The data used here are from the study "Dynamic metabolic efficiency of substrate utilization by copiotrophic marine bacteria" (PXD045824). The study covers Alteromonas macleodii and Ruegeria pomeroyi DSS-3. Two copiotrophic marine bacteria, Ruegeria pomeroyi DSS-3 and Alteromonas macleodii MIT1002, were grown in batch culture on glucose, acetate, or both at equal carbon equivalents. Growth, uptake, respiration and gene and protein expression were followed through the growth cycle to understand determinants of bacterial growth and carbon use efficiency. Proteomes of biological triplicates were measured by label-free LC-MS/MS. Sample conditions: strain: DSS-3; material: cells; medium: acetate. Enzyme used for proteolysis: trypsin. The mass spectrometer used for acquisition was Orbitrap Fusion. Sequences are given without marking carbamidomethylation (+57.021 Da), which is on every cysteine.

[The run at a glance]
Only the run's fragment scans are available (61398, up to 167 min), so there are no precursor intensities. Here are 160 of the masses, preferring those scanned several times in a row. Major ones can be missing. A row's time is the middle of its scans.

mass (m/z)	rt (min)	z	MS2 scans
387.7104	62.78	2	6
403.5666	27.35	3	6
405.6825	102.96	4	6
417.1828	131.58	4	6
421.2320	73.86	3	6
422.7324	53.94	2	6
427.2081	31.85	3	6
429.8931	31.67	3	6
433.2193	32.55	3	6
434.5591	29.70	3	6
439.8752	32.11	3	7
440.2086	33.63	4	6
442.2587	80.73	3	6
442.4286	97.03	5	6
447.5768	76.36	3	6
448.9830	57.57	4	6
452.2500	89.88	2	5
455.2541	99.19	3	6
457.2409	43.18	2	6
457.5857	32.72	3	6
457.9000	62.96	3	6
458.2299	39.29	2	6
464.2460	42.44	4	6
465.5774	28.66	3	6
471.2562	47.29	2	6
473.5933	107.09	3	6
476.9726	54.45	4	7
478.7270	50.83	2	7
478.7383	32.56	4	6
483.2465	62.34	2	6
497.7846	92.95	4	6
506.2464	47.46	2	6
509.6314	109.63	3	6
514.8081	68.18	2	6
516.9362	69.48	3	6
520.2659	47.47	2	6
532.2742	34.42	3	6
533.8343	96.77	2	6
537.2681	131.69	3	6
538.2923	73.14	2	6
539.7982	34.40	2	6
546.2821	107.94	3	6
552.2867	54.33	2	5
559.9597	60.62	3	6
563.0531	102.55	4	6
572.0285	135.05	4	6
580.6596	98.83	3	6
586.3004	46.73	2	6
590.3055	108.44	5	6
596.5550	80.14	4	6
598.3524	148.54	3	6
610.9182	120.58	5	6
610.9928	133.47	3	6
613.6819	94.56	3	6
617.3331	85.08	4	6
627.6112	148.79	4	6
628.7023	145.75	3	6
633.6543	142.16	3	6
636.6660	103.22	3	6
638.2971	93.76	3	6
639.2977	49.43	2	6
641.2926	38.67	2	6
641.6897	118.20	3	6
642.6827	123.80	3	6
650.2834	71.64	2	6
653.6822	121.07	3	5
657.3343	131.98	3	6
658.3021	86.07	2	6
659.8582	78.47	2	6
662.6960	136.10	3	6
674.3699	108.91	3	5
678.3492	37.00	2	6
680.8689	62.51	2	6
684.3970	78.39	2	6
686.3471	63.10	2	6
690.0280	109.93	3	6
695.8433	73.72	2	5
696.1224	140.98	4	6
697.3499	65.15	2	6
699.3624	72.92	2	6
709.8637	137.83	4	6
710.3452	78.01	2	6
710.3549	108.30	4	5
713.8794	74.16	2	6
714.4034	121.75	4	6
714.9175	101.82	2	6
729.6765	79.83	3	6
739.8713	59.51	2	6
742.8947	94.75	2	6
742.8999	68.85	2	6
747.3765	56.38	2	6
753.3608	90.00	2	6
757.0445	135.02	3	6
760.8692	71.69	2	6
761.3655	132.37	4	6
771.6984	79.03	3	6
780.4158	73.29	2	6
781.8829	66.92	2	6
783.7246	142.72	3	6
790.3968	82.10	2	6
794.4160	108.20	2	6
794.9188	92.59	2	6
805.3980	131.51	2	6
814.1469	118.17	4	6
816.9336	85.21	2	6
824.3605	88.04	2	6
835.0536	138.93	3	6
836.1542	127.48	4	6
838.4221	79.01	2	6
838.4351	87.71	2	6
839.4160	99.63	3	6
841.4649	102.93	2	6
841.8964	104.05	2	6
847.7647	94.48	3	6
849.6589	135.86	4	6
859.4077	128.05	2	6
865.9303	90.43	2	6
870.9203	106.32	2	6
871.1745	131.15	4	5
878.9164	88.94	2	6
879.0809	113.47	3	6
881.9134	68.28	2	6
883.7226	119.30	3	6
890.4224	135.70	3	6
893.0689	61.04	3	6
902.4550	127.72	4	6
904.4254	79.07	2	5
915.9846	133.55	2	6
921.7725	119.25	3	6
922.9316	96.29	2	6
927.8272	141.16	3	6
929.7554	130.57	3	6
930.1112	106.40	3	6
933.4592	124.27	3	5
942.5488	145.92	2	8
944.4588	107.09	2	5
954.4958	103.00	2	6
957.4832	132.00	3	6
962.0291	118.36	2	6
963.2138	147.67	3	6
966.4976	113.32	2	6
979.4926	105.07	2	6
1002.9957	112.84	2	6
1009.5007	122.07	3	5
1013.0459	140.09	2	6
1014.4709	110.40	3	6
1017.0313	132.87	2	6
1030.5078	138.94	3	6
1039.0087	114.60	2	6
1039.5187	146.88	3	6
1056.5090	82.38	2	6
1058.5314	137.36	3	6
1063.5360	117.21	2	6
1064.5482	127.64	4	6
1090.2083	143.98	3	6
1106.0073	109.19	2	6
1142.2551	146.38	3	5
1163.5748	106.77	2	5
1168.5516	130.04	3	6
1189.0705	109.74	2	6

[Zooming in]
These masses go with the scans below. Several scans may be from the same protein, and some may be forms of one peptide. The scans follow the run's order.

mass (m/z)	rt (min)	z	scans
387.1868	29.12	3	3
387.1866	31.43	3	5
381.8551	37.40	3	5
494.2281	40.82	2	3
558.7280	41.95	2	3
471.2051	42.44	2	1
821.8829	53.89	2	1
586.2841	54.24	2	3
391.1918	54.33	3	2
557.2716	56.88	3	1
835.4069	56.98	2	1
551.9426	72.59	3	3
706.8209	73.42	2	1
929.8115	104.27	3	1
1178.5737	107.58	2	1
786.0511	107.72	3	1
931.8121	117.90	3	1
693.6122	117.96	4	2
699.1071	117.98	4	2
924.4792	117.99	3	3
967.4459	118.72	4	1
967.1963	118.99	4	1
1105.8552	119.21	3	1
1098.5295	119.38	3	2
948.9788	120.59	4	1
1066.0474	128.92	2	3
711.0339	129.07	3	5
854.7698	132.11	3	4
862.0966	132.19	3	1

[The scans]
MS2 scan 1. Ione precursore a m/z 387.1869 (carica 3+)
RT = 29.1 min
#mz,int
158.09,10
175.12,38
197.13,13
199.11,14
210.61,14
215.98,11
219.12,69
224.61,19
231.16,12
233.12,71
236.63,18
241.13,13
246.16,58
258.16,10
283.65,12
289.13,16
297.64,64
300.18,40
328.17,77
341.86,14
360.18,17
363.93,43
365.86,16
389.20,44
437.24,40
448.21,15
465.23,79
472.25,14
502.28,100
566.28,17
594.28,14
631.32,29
Explained peaks: 175.12: y1, 566.28: y4, 283.65: y4(2+), 328.17: b3, 465.23: b4, 233.12: b4(2+), 594.28: b5, 297.64: b5(2+), 158.09: y1-17, 389.20: y3-64, 502.28: y4-64, 631.32: y5-64, 448.21: b4-17, 224.61: b4-17(2+), 300.18: a3, 437.24: a4, 365.86: p-64(3+)
Leading candidate: RGNHEIM(+15.99)MR [0.75] / RGNHEIMM(+15.99)R [0.25]

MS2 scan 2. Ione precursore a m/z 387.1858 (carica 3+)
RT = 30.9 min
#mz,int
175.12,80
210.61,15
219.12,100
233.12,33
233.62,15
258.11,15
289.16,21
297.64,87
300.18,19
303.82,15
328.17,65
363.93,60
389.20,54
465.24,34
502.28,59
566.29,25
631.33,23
Explained peaks: 175.12: y1, 566.29: y4, 328.17: b3, 465.24: b4, 233.12: b4(2+), 297.64: b5(2+), 389.20: y3-64, 502.28: y4-64, 631.33: y5-64, 300.18: a3, 233.62: b4(2+) 13C
Leading candidate: RGNHEIM(+15.99)MR [0.50] / RGNHEIMM(+15.99)R [0.45]

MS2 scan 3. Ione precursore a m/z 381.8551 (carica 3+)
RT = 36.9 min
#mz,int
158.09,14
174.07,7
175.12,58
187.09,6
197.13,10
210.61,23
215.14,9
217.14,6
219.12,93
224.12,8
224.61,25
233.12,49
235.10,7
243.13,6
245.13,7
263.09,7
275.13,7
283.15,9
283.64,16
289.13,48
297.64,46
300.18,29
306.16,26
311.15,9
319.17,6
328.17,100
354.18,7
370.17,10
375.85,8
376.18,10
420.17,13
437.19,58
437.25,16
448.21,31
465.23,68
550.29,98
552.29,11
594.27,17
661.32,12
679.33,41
Explained peaks: 175.12: y1, 306.16: y2, 550.29: y4, 679.33: y5, 328.17: b3, 465.23: b4, 233.12: b4(2+), 594.27: b5, 297.64: b5(2+), 354.18: b6(2+), 158.09: y1-17, 289.13: y2-17, 661.32: y5-18, 311.15: b3-17, 448.21: b4-17, 224.12: b4-18(2+), 224.61: b4-17(2+), 300.18: a3, 375.85: p-18(3+), 376.18: p-17(3+), 215.14: int(EI-28), 217.14: int(IM-28), 235.10: int(MM-28), 243.13: int(EI), 245.13: int(IM), 263.09: int(MM)
Leading candidate: RGNHEIMMR [0.99]

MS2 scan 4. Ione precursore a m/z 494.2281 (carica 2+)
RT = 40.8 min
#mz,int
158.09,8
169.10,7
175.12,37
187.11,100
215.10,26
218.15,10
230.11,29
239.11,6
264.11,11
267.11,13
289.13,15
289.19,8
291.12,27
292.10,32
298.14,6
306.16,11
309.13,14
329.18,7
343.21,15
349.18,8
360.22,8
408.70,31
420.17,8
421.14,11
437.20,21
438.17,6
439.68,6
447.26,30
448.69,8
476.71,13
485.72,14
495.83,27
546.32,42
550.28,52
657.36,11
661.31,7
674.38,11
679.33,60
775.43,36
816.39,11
Relative to scan 3, this peptide measures about 156.10 Da lighter. Recurring here: that scan's y1, y2, y4 and y5. Moved by the same mass: scan 3's b4 to 309.13 (b3 here), b5 to 438.17 (b4 here).
Explained peaks: 175.12: y1, 306.16: y2, 437.20: y3, 550.28: y4, 679.33: y5, 816.39: y6, 408.70: y6(2+), 309.13: b3, 438.17: b4, 158.09: y1-17, 289.13: y2-17, 420.17: y3-17, 661.31: y5-18, 291.12: b3-18, 292.10: b3-17, 421.14: b4-17, 485.72: p-17(2+), 239.11: int(HE-28), 267.11: int(HE)
Leading candidate: GNHEIMMR [0.99]

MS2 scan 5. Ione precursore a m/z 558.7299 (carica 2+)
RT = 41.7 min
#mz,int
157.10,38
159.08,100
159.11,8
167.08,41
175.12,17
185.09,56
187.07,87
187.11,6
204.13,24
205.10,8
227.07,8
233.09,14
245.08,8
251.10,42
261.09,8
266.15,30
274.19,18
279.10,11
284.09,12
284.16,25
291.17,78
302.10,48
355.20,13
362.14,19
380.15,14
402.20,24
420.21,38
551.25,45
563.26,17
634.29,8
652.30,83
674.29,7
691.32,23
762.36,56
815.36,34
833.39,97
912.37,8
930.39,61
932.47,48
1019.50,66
Explained peaks: 204.13: y2, 291.17: y3, 420.21: y4, 551.25: y5, 652.30: y6, 815.36: y7, 930.39: y8, 187.07: b2, 302.10: b3, 187.11: y2-17, 402.20: y4-18, 634.29: y6-18, 912.37: y8-18, 284.09: b3-18, 159.08: a2, 205.10: int(TM-28), 227.07: int(ED-18), 233.09: int(TM), 245.08: int(ED), 251.10: int(DY-28), 261.09: int(ME), 279.10: int(DY), 362.14: int(TME), 380.15: int(DYT)
Leading candidate: GEDYTMESGK [0.99]

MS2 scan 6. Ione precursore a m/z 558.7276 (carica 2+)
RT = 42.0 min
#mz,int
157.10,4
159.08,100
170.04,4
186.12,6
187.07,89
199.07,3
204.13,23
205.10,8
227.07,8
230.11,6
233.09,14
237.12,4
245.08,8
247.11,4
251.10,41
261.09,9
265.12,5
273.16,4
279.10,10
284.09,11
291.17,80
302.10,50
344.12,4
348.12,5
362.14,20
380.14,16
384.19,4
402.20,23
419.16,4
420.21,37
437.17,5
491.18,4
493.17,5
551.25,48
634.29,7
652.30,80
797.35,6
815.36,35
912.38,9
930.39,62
The same precursor as scan 5 and at about the same time. Shared peaks include scan 5's b3, y2, y3, y4, y5, y6, y7 and y8.
Explained peaks: 204.13: y2, 291.17: y3, 420.21: y4, 551.25: y5, 652.30: y6, 815.36: y7, 930.39: y8, 187.07: b2, 302.10: b3, 186.12: y2-18, 273.16: y3-18, 402.20: y4-18, 634.29: y6-18, 797.35: y7-18, 912.38: y8-18, 284.09: b3-18, 159.08: a2, 205.10: int(TM-28), 227.07: int(ED-18), 233.09: int(TM), 237.12: int(YT-28), 245.08: int(ED), 247.11: int(YT-18), 251.10: int(DY-28), 261.09: int(ME), 265.12: int(YT), 279.10: int(DY), 344.12: int(TME-18), 348.12: int(MES), 362.14: int(TME), 380.14: int(DYT)
Leading candidate: GEDYTMESGK [0.99]

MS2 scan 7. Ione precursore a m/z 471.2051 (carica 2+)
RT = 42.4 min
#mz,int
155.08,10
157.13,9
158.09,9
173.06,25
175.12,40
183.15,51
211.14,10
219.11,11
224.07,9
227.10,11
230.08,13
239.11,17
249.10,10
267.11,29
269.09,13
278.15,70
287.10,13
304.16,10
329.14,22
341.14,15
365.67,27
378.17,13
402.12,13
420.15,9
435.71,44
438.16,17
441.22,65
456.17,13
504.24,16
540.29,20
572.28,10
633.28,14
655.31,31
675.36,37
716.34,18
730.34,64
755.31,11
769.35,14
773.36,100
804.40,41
Explained peaks: 278.15: y2, 441.22: y3, 540.29: y4, 655.31: y5, 769.35: y6, 173.06: b2, 287.10: b3, 402.12: b4, 269.09: b3-18, 329.14: int(NDV), 378.17: int(DVY)
Leading candidate: DGNDVYMK [0.99]

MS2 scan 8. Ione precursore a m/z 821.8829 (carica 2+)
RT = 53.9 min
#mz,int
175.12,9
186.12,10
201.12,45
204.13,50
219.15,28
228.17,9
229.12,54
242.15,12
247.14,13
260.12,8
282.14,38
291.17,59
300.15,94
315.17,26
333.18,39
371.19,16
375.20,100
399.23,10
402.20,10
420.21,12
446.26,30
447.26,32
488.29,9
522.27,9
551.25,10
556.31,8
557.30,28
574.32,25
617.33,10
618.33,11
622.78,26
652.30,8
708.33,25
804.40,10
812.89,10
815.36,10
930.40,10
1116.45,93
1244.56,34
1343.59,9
Against scan 5, the neutral mass is about 526.31 Da heavier. Recurring here: that scan's y2, y3, y4, y5, y6, y7 and y8.
Explained peaks: 204.13: y2, 291.17: y3, 420.21: y4, 551.25: y5, 652.30: y6, 815.36: y7, 930.40: y8, 1116.45: y10, 1244.56: y11, 622.78: y11(2+), 1343.59: y12, 229.12: b2, 300.15: b3, 399.23: b4, 186.12: y2-18, 402.20: y4-18, 282.14: b3-18, 201.12: a2, 812.89: p-18(2+), 228.17: int(VK), 315.17: int(KGE)
Leading candidate: EVAVKGEDYTMESGK [0.99]

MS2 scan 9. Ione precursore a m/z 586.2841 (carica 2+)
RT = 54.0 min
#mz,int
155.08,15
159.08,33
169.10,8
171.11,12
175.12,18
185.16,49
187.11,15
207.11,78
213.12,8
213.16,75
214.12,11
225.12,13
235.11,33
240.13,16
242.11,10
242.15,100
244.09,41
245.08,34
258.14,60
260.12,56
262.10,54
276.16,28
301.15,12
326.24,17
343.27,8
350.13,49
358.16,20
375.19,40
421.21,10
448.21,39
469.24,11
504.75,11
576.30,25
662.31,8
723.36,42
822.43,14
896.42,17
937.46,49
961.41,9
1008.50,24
Explained peaks: 276.16: y2, 448.21: y4, 576.30: y5, 723.36: y6, 822.43: y7, 937.46: y8, 469.24: y8(2+), 1008.50: y9, 504.75: y9(2+), 235.11: b2, 350.13: b3, 896.42: b8, 258.14: y2-18, 207.11: a2, 245.08: int(DE), 301.15: int(KGD)
Leading candidate: YADVFKGDEK [0.99]

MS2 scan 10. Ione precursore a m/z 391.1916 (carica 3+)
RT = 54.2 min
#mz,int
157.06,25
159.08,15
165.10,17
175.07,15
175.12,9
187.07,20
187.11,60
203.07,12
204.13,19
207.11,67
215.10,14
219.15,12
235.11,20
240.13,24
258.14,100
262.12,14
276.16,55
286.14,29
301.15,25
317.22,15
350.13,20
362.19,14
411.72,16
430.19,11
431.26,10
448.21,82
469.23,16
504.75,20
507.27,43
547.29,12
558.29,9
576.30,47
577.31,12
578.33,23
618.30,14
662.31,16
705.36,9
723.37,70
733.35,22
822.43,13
The same neutral mass as scan 9, at another charge and at about the same time. The peaks in common include that scan's b3, y2, y4, y5, y6, y7, y8(2+) and y9(2+).
Explained peaks: 276.16: y2, 448.21: y4, 576.30: y5, 723.37: y6, 362.19: y6(2+), 822.43: y7, 411.72: y7(2+), 469.23: y8(2+), 504.75: y9(2+), 235.11: b2, 350.13: b3, 258.14: y2-18, 430.19: y4-18, 558.29: y5-18, 705.36: y6-18, 207.11: a2, 159.08: int(AD-28), 187.07: int(AD), 187.11: int(DV-28), 215.10: int(DV), 286.14: int(ADV), 301.15: int(KGD)
Leading candidate: YADVFKGDEK [0.99]

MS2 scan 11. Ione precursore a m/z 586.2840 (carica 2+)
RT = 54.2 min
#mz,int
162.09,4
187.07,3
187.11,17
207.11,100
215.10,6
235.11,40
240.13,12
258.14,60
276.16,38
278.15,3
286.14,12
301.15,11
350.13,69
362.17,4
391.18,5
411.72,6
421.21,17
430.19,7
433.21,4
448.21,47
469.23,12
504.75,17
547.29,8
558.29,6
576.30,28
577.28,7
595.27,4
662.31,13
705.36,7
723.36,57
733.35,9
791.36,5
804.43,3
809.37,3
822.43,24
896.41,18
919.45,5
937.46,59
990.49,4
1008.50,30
The same precursor as scan 9 and at about the same time. Recurring here: that scan's y4, y5, y6, y7, y8, y8(2+), y9 and y9(2+).
Explained peaks: 276.16: y2, 391.18: y3, 448.21: y4, 576.30: y5, 723.36: y6, 822.43: y7, 411.72: y7(2+), 937.46: y8, 469.23: y8(2+), 1008.50: y9, 504.75: y9(2+), 235.11: b2, 350.13: b3, 896.41: b8, 258.14: y2-18, 430.19: y4-18, 558.29: y5-18, 705.36: y6-18, 804.43: y7-18, 919.45: y8-18, 990.49: y9-18, 207.11: a2, 577.28: p-18(2+), 187.07: int(AD), 187.11: int(DV-28), 215.10: int(DV), 286.14: int(ADV), 301.15: int(KGD), 362.17: int(DVF), 433.21: int(ADVF)
Leading candidate: YADVFKGDEK [0.99]

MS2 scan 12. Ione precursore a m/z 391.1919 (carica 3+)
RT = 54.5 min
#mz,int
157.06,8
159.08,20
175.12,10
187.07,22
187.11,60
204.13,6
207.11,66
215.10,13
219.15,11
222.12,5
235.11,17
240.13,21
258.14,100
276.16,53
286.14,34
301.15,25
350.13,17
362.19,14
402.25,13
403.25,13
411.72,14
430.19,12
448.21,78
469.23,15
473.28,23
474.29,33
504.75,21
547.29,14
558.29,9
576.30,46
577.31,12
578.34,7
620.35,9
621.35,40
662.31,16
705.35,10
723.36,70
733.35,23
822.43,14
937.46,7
Same neutral mass as scan 9, at another charge and at about the same time. Recurring here: that scan's y2, y4, y5, y6, y7, y8, y8(2+) and y9(2+).
Explained peaks: 276.16: y2, 448.21: y4, 576.30: y5, 723.36: y6, 362.19: y6(2+), 822.43: y7, 411.72: y7(2+), 937.46: y8, 469.23: y8(2+), 504.75: y9(2+), 235.11: b2, 350.13: b3, 258.14: y2-18, 430.19: y4-18, 558.29: y5-18, 705.35: y6-18, 207.11: a2, 159.08: int(AD-28), 187.07: int(AD), 187.11: int(DV-28), 215.10: int(DV), 286.14: int(ADV), 301.15: int(KGD)
Leading candidate: YADVFKGDEK [0.99]

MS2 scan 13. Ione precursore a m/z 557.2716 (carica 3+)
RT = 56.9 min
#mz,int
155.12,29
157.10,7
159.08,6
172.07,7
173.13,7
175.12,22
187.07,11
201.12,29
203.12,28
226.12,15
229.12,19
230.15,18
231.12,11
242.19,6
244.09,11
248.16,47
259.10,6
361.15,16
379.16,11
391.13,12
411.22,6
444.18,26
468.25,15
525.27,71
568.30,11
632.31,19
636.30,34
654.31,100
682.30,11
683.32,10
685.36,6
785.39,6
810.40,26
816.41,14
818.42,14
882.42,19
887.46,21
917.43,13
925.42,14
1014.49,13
Explained peaks: 248.16: y2, 411.22: y3, 468.25: y4, 525.27: y5, 654.31: y6, 810.40: y8, 925.42: y9, 242.19: b2, 632.31: b5, 917.43: b8, 230.15: y2-18, 636.30: y6-18, 157.10: int(GV), 159.08: int(EG-28), 187.07: int(EG), 201.12: int(LD-28), 229.12: int(LD), 244.09: int(NE), 379.16: int(GGYT), 391.13: int(NEM(+15.99))
Leading candidate: IKNEM(+15.99)LDGVEGGYTK [0.90]

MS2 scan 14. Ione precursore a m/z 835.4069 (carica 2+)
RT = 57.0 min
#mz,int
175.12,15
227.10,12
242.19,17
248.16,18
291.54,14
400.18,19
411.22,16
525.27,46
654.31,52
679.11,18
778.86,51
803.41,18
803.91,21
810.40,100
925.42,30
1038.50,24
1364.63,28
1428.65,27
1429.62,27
Same neutral mass as scan 13, at another charge and at about the same time. Shared peaks include scan 13's b2, y2, y3, y5, y6, y8 and y9.
Explained peaks: 248.16: y2, 411.22: y3, 525.27: y5, 654.31: y6, 810.40: y8, 925.42: y9, 1038.50: y10, 1428.65: y13, 778.86: y14(2+), 242.19: b2, 1364.63: y13-64, 803.41: p-64(2+), 803.91: p-64(2+) 13C
Leading candidate: IKNEM(+15.99)LDGVEGGYTK [0.99]

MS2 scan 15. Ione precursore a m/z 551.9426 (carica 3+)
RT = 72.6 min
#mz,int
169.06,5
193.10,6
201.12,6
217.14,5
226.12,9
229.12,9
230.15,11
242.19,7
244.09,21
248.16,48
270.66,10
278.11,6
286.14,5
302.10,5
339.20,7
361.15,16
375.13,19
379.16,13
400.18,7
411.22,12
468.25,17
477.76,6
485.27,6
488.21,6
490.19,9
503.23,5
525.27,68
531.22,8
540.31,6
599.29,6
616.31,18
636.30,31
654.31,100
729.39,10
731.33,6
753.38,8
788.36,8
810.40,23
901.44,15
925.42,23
Against scan 13, this peptide measures about 15.99 Da lighter. The peaks in common include that scan's b2, y2, y3, y4, y5, y6, y8 and y9. Moved by the same mass: that scan's b5 to 616.31, b8 to 901.44.
Explained peaks: 248.16: y2, 411.22: y3, 468.25: y4, 525.27: y5, 654.31: y6, 753.38: y7, 810.40: y8, 925.42: y9, 242.19: b2, 485.27: b4, 616.31: b5, 729.39: b6, 901.44: b8, 230.15: y2-18, 636.30: y6-18, 339.20: b3-17, 599.29: b5-17, 201.12: int(LD-28), 229.12: int(LD), 244.09: int(NE), 278.11: int(GGY), 286.14: int(LDG), 375.13: int(NEM), 379.16: int(GGYT), 488.21: int(NEML), 503.23: int(KNEM)
Leading candidate: IKNEMLDGVEGGYTK [0.99]

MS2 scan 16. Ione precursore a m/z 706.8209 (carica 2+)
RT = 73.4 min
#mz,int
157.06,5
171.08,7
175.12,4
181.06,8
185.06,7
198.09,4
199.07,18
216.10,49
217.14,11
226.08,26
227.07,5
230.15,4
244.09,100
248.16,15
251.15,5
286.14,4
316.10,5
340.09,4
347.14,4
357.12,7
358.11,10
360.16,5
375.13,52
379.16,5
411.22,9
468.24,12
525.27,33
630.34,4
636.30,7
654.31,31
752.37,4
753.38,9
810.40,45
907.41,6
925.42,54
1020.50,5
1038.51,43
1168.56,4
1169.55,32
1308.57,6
Relative to scan 15, this peptide measures about 241.18 Da lighter. The peaks in common include that scan's y2, y3, y4, y5, y6, y7, y8 and y9. Moved by the same mass: scan 15's b4 to 244.09 (b2 here), b5 to 375.13 (b3 here).
Explained peaks: 248.16: y2, 411.22: y3, 468.24: y4, 525.27: y5, 654.31: y6, 753.38: y7, 810.40: y8, 925.42: y9, 1038.51: y10, 1169.55: y11, 244.09: b2, 375.13: b3, 230.15: y2-18, 636.30: y6-18, 907.41: y9-18, 1020.50: y10-18, 226.08: b2-18, 227.07: b2-17, 357.12: b3-18, 358.11: b3-17, 216.10: a2, 347.14: a3, 286.14: int(LDG), 360.16: int(MLD), 379.16: int(GGYT)
Leading candidate: NEMLDGVEGGYTK [0.99]

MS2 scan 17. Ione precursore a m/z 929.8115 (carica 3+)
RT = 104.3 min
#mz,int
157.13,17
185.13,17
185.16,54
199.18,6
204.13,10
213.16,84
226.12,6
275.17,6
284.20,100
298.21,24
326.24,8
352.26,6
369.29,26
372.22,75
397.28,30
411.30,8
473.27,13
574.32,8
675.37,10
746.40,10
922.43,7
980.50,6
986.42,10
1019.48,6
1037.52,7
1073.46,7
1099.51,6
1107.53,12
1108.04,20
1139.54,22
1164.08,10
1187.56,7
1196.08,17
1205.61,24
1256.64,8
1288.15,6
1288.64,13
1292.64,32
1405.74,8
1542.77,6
Explained peaks: 204.13: y2, 275.17: y3, 372.22: y4, 473.27: y5, 574.32: y6, 675.37: y7, 746.40: y8, 980.50: y10, 1037.52: y11, 1205.61: y13, 1292.64: y14, 1405.74: y15, 1542.77: y16, 1139.54: y23(2+), 1196.08: y24(2+), 1288.15: y26(2+), 213.16: b2, 284.20: b3, 397.28: b4, 1107.53: y23-64(2+), 1164.08: y24-64(2+), 1187.56: y24-17(2+), 185.16: a2, 369.29: a4, 157.13: int(LA-28), 185.13: int(LA), 226.12: int(PAG), 298.21: int(LAI), 411.30: int(LAIL), 1108.04: y23-64(2+) 13C, 1288.64: y26(2+) 13C
Leading candidate: VLAILGDM(+15.99)VTTDHISPAGSFATTTPAGK [0.99]

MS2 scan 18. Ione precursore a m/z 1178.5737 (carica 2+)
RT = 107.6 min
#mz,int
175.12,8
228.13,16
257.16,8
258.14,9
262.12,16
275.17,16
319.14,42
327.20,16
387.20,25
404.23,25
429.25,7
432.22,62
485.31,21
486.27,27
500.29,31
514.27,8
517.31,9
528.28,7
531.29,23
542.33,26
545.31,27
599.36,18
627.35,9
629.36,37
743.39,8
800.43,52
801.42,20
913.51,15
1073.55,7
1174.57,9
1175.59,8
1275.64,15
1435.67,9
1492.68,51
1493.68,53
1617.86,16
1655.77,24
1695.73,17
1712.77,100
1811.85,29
Explained peaks: 275.17: y2, 485.31: y4, 542.33: y5, 629.36: y6, 743.39: y7, 800.43: y8, 913.51: y9, 1073.55: y10, 1174.57: y11, 1275.64: y12, 1435.67: y13, 1492.68: y14, 1655.77: y15, 1712.77: y16, 1811.85: y17, 432.22: b4, 545.31: b5, 257.16: y2-18, 258.14: y2-17, 1695.73: y16-17, 528.28: b5-17, 627.35: b6-17, 404.23: a4, 517.31: a5, 228.13: int(NL), 262.12: int(FN), 319.14: int(GFN), 327.20: int(NLV), 1493.68: y14 13C
Leading candidate: IGFNLVGYGCTTCIGNSGPIQK [0.99]

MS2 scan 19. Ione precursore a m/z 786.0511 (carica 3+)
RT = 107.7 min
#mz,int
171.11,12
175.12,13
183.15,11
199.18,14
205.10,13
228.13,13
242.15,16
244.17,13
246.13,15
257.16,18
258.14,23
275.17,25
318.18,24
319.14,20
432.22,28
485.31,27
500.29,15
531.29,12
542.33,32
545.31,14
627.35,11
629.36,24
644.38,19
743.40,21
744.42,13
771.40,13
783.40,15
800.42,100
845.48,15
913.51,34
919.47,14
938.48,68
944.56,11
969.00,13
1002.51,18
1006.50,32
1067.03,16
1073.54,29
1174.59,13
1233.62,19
Same neutral mass as scan 18, at another charge and at about the same time. The peaks in common include scan 18's y4, y5, y6, y7, y8, y9, y10 and y11.
Explained peaks: 275.17: y2, 485.31: y4, 542.33: y5, 629.36: y6, 743.40: y7, 800.42: y8, 913.51: y9, 1073.54: y10, 1174.59: y11, 171.11: b2, 318.18: b3, 432.22: b4, 545.31: b5, 644.38: b6, 257.16: y2-18, 258.14: y2-17, 783.40: y8-17, 627.35: b6-17, 205.10: int(GF), 228.13: int(NL), 242.15: int(IQ), 319.14: int(GFN)
Leading candidate: IGFNLVGYGCTTCIGNSGPIQK [0.99]

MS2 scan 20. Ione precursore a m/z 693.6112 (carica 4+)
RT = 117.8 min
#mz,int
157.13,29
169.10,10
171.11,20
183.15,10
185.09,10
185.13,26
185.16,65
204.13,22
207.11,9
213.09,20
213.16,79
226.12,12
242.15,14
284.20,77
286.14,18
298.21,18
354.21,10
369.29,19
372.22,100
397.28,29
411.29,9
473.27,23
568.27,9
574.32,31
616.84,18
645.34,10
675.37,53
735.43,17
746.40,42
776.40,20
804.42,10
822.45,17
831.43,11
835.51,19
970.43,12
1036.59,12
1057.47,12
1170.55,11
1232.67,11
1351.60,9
Against scan 17, the neutral mass is about 16.00 Da lighter. Shared peaks include scan 17's b3, b4, y2, y4, y5, y6, y7 and y8.
Explained peaks: 204.13: y2, 372.22: y4, 473.27: y5, 574.32: y6, 675.37: y7, 746.40: y8, 213.16: b2, 284.20: b3, 397.28: b4, 354.21: y4-18, 185.16: a2, 369.29: a4, 157.13: int(LA-28), 169.10: int(PA), 171.11: int(LG), 185.09: int(SP), 185.13: int(LA), 226.12: int(PAG), 286.14: int(LGD), 298.21: int(LAI), 411.29: int(LAIL)
Leading candidate: VLAILGDMVTTDHISPAGSFATTTPAGK [0.90]

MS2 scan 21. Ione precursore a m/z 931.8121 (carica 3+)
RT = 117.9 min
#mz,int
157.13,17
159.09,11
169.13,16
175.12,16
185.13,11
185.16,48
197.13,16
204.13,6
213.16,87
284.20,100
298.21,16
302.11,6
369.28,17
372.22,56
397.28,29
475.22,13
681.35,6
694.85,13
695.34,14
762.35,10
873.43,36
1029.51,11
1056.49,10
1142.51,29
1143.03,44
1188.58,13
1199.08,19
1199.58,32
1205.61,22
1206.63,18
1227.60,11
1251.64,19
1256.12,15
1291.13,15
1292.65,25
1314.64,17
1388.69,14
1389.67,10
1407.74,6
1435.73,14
Explained peaks: 204.13: y2, 372.22: y4, 1205.61: y13, 1292.65: y14, 1056.49: y21(2+), 1142.51: y23(2+), 1199.08: y24(2+), 1291.13: y26(2+), 213.16: b2, 284.20: b3, 397.28: b4, 1251.64: b12, 1388.69: b13, 694.85: b13(2+), 1188.58: y13-17, 185.16: a2, 369.28: a4, 157.13: int(LA-28), 185.13: int(LA), 298.21: int(LAI), 695.34: b13(2+) 13C, 1199.58: y24(2+) 13C
Leading candidate: VLAILGDMVTTDHISPAGSFATTTPAGK and a sodium ion in place of a proton (+21.982 Da), position not fixed by the fragments [0.40]

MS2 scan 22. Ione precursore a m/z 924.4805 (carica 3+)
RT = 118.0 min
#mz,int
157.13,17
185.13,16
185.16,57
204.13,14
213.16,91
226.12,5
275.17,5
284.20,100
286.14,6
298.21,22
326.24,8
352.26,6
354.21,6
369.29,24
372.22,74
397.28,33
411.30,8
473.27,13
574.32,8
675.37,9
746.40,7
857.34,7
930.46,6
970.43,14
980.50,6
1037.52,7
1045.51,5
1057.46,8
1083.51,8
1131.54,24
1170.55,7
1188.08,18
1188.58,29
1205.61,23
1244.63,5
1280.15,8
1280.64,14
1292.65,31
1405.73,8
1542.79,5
Same neutral mass as scan 20, in a different charge state and at about the same time. Recurring here: scan 20's b3, b4, y2, y4, y5, y6, y7 and y8.
Explained peaks: 204.13: y2, 275.17: y3, 372.22: y4, 473.27: y5, 574.32: y6, 675.37: y7, 746.40: y8, 980.50: y10, 1037.52: y11, 1205.61: y13, 1292.65: y14, 1405.73: y15, 1542.79: y16, 930.46: y19(2+), 1045.51: y21(2+), 1131.54: y23(2+), 1188.08: y24(2+), 1244.63: y25(2+), 1280.15: y26(2+), 213.16: b2, 284.20: b3, 397.28: b4, 354.21: y4-18, 1188.58: y13-17, 185.16: a2, 369.29: a4, 157.13: int(LA-28), 185.13: int(LA), 226.12: int(PAG), 286.14: int(LGD), 298.21: int(LAI), 411.30: int(LAIL), 1280.64: y26(2+) 13C
Leading candidate: VLAILGDMVTTDHISPAGSFATTTPAGK [0.99]

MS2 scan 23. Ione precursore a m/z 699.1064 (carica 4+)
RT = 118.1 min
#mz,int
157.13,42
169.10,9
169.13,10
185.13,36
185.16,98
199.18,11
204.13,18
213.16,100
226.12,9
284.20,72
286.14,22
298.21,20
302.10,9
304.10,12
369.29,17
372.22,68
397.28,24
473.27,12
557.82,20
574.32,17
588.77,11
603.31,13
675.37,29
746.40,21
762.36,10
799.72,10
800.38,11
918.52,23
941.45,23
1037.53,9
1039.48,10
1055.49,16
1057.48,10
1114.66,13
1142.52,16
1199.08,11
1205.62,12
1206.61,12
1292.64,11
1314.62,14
Compared with scan 22, this peptide measures about 21.98 Da heavier. Shared peaks include that scan's y4, y5, y6, y7, y8, y11, y13 and y14. Shifted by that mass, divided by the ion's charge: scan 22's y19(2+) to 941.45, y23(2+) to 1142.52, y24(2+) to 1199.08.
Explained peaks: 204.13: y2, 372.22: y4, 473.27: y5, 574.32: y6, 675.37: y7, 746.40: y8, 1037.53: y11, 1205.62: y13, 603.31: y13(2+), 1292.64: y14, 941.45: y19(2+), 1142.52: y23(2+), 1199.08: y24(2+), 799.72: y24(3+), 213.16: b2, 284.20: b3, 397.28: b4, 185.16: a2, 369.29: a4, 157.13: int(LA-28), 169.10: int(PA), 185.13: int(LA), 226.12: int(PAG), 286.14: int(LGD), 298.21: int(LAI), 304.10: int(GDM), 1206.61: y13 13C
Leading candidate: VLAILGDMVTTDHISPAGSFATTTPAGK, carrying a sodium ion in place of a proton (+21.982 Da) at an undetermined site [0.90]

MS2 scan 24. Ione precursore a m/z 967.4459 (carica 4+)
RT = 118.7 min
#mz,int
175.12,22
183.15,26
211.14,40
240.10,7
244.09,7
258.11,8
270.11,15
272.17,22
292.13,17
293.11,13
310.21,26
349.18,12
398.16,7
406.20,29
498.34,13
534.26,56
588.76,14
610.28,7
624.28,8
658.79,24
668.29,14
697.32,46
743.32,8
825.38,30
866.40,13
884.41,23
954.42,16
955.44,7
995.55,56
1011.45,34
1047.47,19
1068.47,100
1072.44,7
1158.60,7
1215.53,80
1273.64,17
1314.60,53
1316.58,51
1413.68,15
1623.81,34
Explained peaks: 175.12: y1, 349.18: y3, 406.20: y4, 534.26: y6, 697.32: y7, 825.38: y8, 954.42: y9, 1011.45: y10, 1068.47: y11, 1215.53: y12, 1314.60: y13, 1413.68: y14, 1623.81: y16, 270.11: b3, 884.41: b9, 1047.47: b10, 866.40: b9-18, 1316.58: b13-18, 183.15: int(PL-28), 211.14: int(PL), 240.10: int(QE-18), 244.09: int(GGE), 258.11: int(QE), 292.13: int(YQ), 293.11: int(YE), 310.21: int(PLV), 398.16: int(PDGQ)
Leading candidate: GPDGQQTSIYEASMAYQEQGTPLVVFGGEQYGAGSSR at M+1 [0.85]

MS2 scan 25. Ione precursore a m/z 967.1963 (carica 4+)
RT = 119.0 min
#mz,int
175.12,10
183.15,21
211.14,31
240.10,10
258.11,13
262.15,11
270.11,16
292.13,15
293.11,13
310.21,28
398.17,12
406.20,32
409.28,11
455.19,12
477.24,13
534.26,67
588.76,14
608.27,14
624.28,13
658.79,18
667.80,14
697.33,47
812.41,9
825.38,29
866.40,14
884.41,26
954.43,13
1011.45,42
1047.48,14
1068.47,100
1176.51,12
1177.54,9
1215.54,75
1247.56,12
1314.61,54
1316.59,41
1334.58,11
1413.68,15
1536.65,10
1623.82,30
Explained peaks: 175.12: y1, 262.15: y2, 406.20: y4, 477.24: y5, 534.26: y6, 697.33: y7, 825.38: y8, 954.43: y9, 1011.45: y10, 1068.47: y11, 1215.54: y12, 608.27: y12(2+), 1314.61: y13, 1413.68: y14, 1623.82: y16, 812.41: y16(2+), 270.11: b3, 455.19: b5, 884.41: b9, 1047.48: b10, 1176.51: b11, 1247.56: b12, 1334.58: b13, 1536.65: b15, 866.40: b9-18, 1316.59: b13-18, 183.15: int(PL-28), 211.14: int(PL), 240.10: int(QE-18), 258.11: int(QE), 292.13: int(YQ), 293.11: int(YE), 310.21: int(PLV), 398.17: int(PDGQ), 409.28: int(PLVV)
Leading candidate: GPDGQQTSIYEASMAYQEQGTPLVVFGGEQYGAGSSR [0.98]

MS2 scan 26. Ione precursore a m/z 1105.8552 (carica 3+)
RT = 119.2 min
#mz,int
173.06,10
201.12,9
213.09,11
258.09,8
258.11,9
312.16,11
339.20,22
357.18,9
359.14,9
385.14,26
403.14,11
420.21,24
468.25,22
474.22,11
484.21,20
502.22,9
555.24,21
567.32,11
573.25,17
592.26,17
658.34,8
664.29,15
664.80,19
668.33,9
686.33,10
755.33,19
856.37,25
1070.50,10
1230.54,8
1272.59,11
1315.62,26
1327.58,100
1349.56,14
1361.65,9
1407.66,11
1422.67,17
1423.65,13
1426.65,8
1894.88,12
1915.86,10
Explained peaks: 420.21: y4, 592.26: y6, 755.33: y7, 856.37: y8, 1070.50: y10, 1230.54: y11, 1327.58: y12, 664.29: y12(2+), 1426.65: y13, 1915.86: y17, 1315.62: y24(2+), 1407.66: y26(2+), 173.06: b2, 403.14: b4, 502.22: b5, 573.25: b6, 686.33: b7, 385.14: b4-18, 484.21: b5-18, 555.24: b6-18, 668.33: b7-18, 658.34: a7, 201.12: int(TV), 258.09: int(PC), 339.20: int(IQP), 359.14: int(PCT), 664.80: y12(2+) 13C
Leading candidate: GDETVAISGLDTIQPLQEVPCTITYGDGSEK, carrying a sodium ion in place of a proton (+21.982 Da) at an undetermined site [0.40]

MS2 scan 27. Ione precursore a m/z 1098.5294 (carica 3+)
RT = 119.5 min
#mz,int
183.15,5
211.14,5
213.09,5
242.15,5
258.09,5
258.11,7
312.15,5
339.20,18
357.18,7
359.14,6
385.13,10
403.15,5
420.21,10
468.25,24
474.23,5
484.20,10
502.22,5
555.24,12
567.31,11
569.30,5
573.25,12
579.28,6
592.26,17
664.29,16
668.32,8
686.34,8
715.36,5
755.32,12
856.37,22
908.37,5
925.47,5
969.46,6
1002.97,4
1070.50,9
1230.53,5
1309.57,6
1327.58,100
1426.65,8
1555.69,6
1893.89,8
Explained peaks: 420.21: y4, 592.26: y6, 755.32: y7, 856.37: y8, 969.46: y9, 1070.50: y10, 1230.53: y11, 1327.58: y12, 664.29: y12(2+), 1426.65: y13, 1555.69: y14, 1893.89: y17, 403.15: b4, 502.22: b5, 573.25: b6, 686.34: b7, 1309.57: y12-18, 1002.97: y18-17(2+), 385.13: b4-18, 484.20: b5-18, 555.24: b6-18, 668.32: b7-18, 925.47: b10-18, 183.15: int(PL-28), 211.14: int(PL), 242.15: int(IQ), 258.09: int(PC), 258.11: int(QE), 339.20: int(IQP), 357.18: int(QEV), 359.14: int(PCT), 468.25: int(PLQE), 567.31: int(PLQEV)
Leading candidate: GDETVAISGLDTIQPLQEVPCTITYGDGSEK [0.99]

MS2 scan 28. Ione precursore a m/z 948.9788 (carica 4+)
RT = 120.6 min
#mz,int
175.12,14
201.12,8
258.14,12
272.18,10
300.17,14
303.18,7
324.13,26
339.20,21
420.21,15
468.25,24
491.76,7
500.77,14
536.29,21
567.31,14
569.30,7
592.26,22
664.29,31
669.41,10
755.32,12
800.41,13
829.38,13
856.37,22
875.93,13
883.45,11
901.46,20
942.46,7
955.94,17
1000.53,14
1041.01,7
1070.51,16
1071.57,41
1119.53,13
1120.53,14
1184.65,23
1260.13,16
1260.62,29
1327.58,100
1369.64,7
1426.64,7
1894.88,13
Explained peaks: 420.21: y4, 592.26: y6, 755.32: y7, 856.37: y8, 1070.51: y10, 1327.58: y12, 664.29: y12(2+), 1426.64: y13, 201.12: b2, 258.14: b3, 800.41: b8, 901.46: b9, 1000.53: b10, 500.77: b10(2+), 1071.57: b11, 536.29: b11(2+), 1184.65: b12, 883.45: b9-18, 491.76: b10-18(2+), 339.20: int(IQP), 468.25: int(PLQE), 567.31: int(PLQEV)
Leading candidate: SLGLKGDETVAISGLDTIQPLQEVPCTITYGDGSEK at M+1 [0.85]

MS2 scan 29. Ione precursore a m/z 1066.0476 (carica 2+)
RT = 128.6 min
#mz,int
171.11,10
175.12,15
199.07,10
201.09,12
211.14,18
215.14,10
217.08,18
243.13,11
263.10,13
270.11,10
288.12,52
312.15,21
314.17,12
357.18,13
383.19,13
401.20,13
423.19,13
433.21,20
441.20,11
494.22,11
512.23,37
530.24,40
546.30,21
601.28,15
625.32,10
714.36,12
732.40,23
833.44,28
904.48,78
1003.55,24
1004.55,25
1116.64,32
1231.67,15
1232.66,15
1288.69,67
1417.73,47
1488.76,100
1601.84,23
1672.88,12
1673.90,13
Explained peaks: 175.12: y1, 433.21: y4, 546.30: y5, 732.40: y7, 833.44: y8, 904.48: y9, 1003.55: y10, 1116.64: y11, 1231.67: y12, 1288.69: y13, 1417.73: y14, 1488.76: y15, 1601.84: y16, 1672.88: y17, 243.13: b2, 530.24: b5, 714.36: b7, 312.15: b3-18, 441.20: b4-18, 512.23: b5-18, 625.32: b6-18, 215.14: a2, 171.11: int(VA), 199.07: int(SE-18), 201.09: int(EA), 217.08: int(SE), 270.11: int(SEA-18), 288.12: int(SEA), 314.17: int(EAI), 401.20: int(LSEA), 1004.55: y10 13C, 1232.66: y12 13C
Leading candidate: ELSEAIAEGDLVATSVLSGNR [0.50] / EISEAIAEGDLVATSVLSGNR [0.50]

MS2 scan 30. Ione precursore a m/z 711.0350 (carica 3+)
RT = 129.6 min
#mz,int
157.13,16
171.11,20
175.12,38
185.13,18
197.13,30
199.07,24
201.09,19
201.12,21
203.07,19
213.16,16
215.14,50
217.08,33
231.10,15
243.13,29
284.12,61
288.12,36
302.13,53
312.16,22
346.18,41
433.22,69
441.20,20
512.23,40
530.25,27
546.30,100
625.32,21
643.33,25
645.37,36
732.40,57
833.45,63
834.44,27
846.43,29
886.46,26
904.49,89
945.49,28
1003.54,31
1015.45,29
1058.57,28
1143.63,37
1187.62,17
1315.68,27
Explained peaks: 175.12: y1, 346.18: y3, 433.22: y4, 546.30: y5, 645.37: y6, 732.40: y7, 833.45: y8, 904.49: y9, 243.13: b2, 530.25: b5, 643.33: b6, 312.16: b3-18, 441.20: b4-18, 512.23: b5-18, 625.32: b6-18, 215.14: a2, 157.13: int(AI-28), 171.11: int(VA), 185.13: int(AI), 199.07: int(SE-18), 201.09: int(EA), 201.12: int(LS), 213.16: int(LV), 217.08: int(SE), 288.12: int(SEA)
Leading candidate: ELSEAIAEGDLVATSVLSGNR [0.50] / EISEAIAEGDLVATSVLSGNR [0.50]

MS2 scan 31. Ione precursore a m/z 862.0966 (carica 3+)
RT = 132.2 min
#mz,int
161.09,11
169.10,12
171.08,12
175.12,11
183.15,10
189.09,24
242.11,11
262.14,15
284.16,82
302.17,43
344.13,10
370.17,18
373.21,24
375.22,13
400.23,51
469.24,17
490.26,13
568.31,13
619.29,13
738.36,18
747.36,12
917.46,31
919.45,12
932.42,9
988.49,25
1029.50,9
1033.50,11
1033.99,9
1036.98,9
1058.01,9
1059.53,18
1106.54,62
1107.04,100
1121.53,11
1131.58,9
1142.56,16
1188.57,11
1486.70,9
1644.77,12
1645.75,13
Explained peaks: 262.14: y2, 375.22: y3, 490.26: y4, 619.29: y5, 747.36: y6, 917.46: y8, 988.49: y9, 1059.53: y10, 1486.70: y13, 1644.77: y15, 1029.50: y19(2+), 1058.01: y20(2+), 1106.54: y21(2+), 189.09: b2, 302.17: b3, 373.21: b4, 171.08: b2-18, 284.16: b3-18, 161.09: a2, 169.10: int(AP), 242.11: int(PGS), 370.17: int(PGSQ), 469.24: int(PGSQV), 568.31: int(PGSQVV), 1107.04: y21(2+) 13C
Leading candidate: TSLAPGSQVVSAYLEAAGLQEDLDK with a sodium ion in place of a proton (+21.982 Da); the site is not settled [0.90]

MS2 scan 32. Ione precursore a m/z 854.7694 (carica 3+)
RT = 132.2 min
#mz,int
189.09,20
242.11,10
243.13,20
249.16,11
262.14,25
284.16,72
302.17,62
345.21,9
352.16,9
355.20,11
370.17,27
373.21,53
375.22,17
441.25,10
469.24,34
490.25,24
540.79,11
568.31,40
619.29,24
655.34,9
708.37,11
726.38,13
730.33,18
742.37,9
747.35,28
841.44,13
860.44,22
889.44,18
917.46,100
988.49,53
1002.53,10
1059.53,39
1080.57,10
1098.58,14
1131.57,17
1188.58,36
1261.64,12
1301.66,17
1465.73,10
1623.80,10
Against scan 31, this peptide measures about 21.98 Da lighter. Shared peaks include scan 31's y2, y3, y4, y5, y6, y8, y9 and y10.
Explained peaks: 262.14: y2, 375.22: y3, 490.25: y4, 619.29: y5, 747.35: y6, 860.44: y7, 917.46: y8, 988.49: y9, 1059.53: y10, 1188.58: y11, 1301.66: y12, 189.09: b2, 302.17: b3, 373.21: b4, 742.37: b8, 841.44: b9, 1098.58: b12, 1261.64: b13, 730.33: y6-17, 284.16: b3-18, 355.20: b4-18, 1080.57: b12-18, 345.21: a4, 242.11: int(PGS), 243.13: int(LE), 370.17: int(PGSQ), 469.24: int(PGSQV), 568.31: int(PGSQVV)
Leading candidate: TSLAPGSQVVSAYLEAAGLQEDLDK [0.99]

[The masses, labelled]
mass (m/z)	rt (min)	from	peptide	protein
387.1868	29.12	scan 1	RGNHEIM(+15.99)MR (site uncertain)	acnA
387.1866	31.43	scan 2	RGNHEIM(+15.99)MR (site uncertain)	acnA
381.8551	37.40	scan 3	RGNHEIMMR	acnA
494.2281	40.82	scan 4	GNHEIMMR	acnA
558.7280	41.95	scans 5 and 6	GEDYTMESGK	acnA
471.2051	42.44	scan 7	DGNDVYMK	acnA
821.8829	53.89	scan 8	EVAVKGEDYTMESGK	acnA
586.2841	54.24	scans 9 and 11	YADVFKGDEK	acnA
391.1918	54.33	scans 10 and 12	YADVFKGDEK	acnA
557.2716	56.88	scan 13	IKNEM(+15.99)LDGVEGGYTK	acnA
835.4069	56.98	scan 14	IKNEM(+15.99)LDGVEGGYTK	acnA
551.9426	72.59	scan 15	IKNEMLDGVEGGYTK	acnA
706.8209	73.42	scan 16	NEMLDGVEGGYTK	acnA
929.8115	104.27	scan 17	VLAILGDM(+15.99)VTTDHISPAGSFATTTPAGK	acnA
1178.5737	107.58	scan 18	IGFNLVGYGCTTCIGNSGPIQK	acnA
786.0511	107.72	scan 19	IGFNLVGYGCTTCIGNSGPIQK	acnA
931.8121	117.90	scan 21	VLAILGDMVTTDHISPAGSFATTTPAGK plus a sodium ion in place of a proton (+21.982 Da), site not determined (only a guess)	acnA, if the peptide is right
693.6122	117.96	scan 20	VLAILGDMVTTDHISPAGSFATTTPAGK	acnA
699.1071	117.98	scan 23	VLAILGDMVTTDHISPAGSFATTTPAGK with a sodium ion in place of a proton (+21.982 Da); the site is not settled	acnA
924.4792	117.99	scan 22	VLAILGDMVTTDHISPAGSFATTTPAGK	acnA
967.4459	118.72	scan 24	GPDGQQTSIYEASMAYQEQGTPLVVFGGEQYGAGSSR at M+1	acnA
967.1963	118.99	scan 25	GPDGQQTSIYEASMAYQEQGTPLVVFGGEQYGAGSSR	acnA
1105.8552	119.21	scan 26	GDETVAISGLDTIQPLQEVPCTITYGDGSEK and a sodium ion in place of a proton (+21.982 Da), position not fixed by the fragments (only a guess)	acnA, if the peptide is right
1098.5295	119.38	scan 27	GDETVAISGLDTIQPLQEVPCTITYGDGSEK	acnA
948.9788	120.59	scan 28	SLGLKGDETVAISGLDTIQPLQEVPCTITYGDGSEK at M+1	acnA
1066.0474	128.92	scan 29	ELSEAIAEGDLVATSVLSGNR (I or L uncertain)	acnA
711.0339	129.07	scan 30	ELSEAIAEGDLVATSVLSGNR (I or L uncertain)	acnA
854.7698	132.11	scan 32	TSLAPGSQVVSAYLEAAGLQEDLDK	acnA
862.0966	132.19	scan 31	TSLAPGSQVVSAYLEAAGLQEDLDK with a sodium ion in place of a proton (+21.982 Da) (unlocalised)	acnA

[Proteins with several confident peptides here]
- Scans 1, 2, 3, 4, 5, 6, 7, 8, 9, 10, 11, 12, 13, 14, 15, 16, 17, 18, 19, 20, 22, 23, 24, 25, 27, 28, 29, 30, 31 and 32: 15 peptides of Aconitate hydratase (acnA, Q5LR20). These scans cover residues 415-429, 470-537, 581-588, 614-623, 668-695, 714-722, 730-781 and 827-862 of its 896 residues. Scans 21 and 26 may belong here too.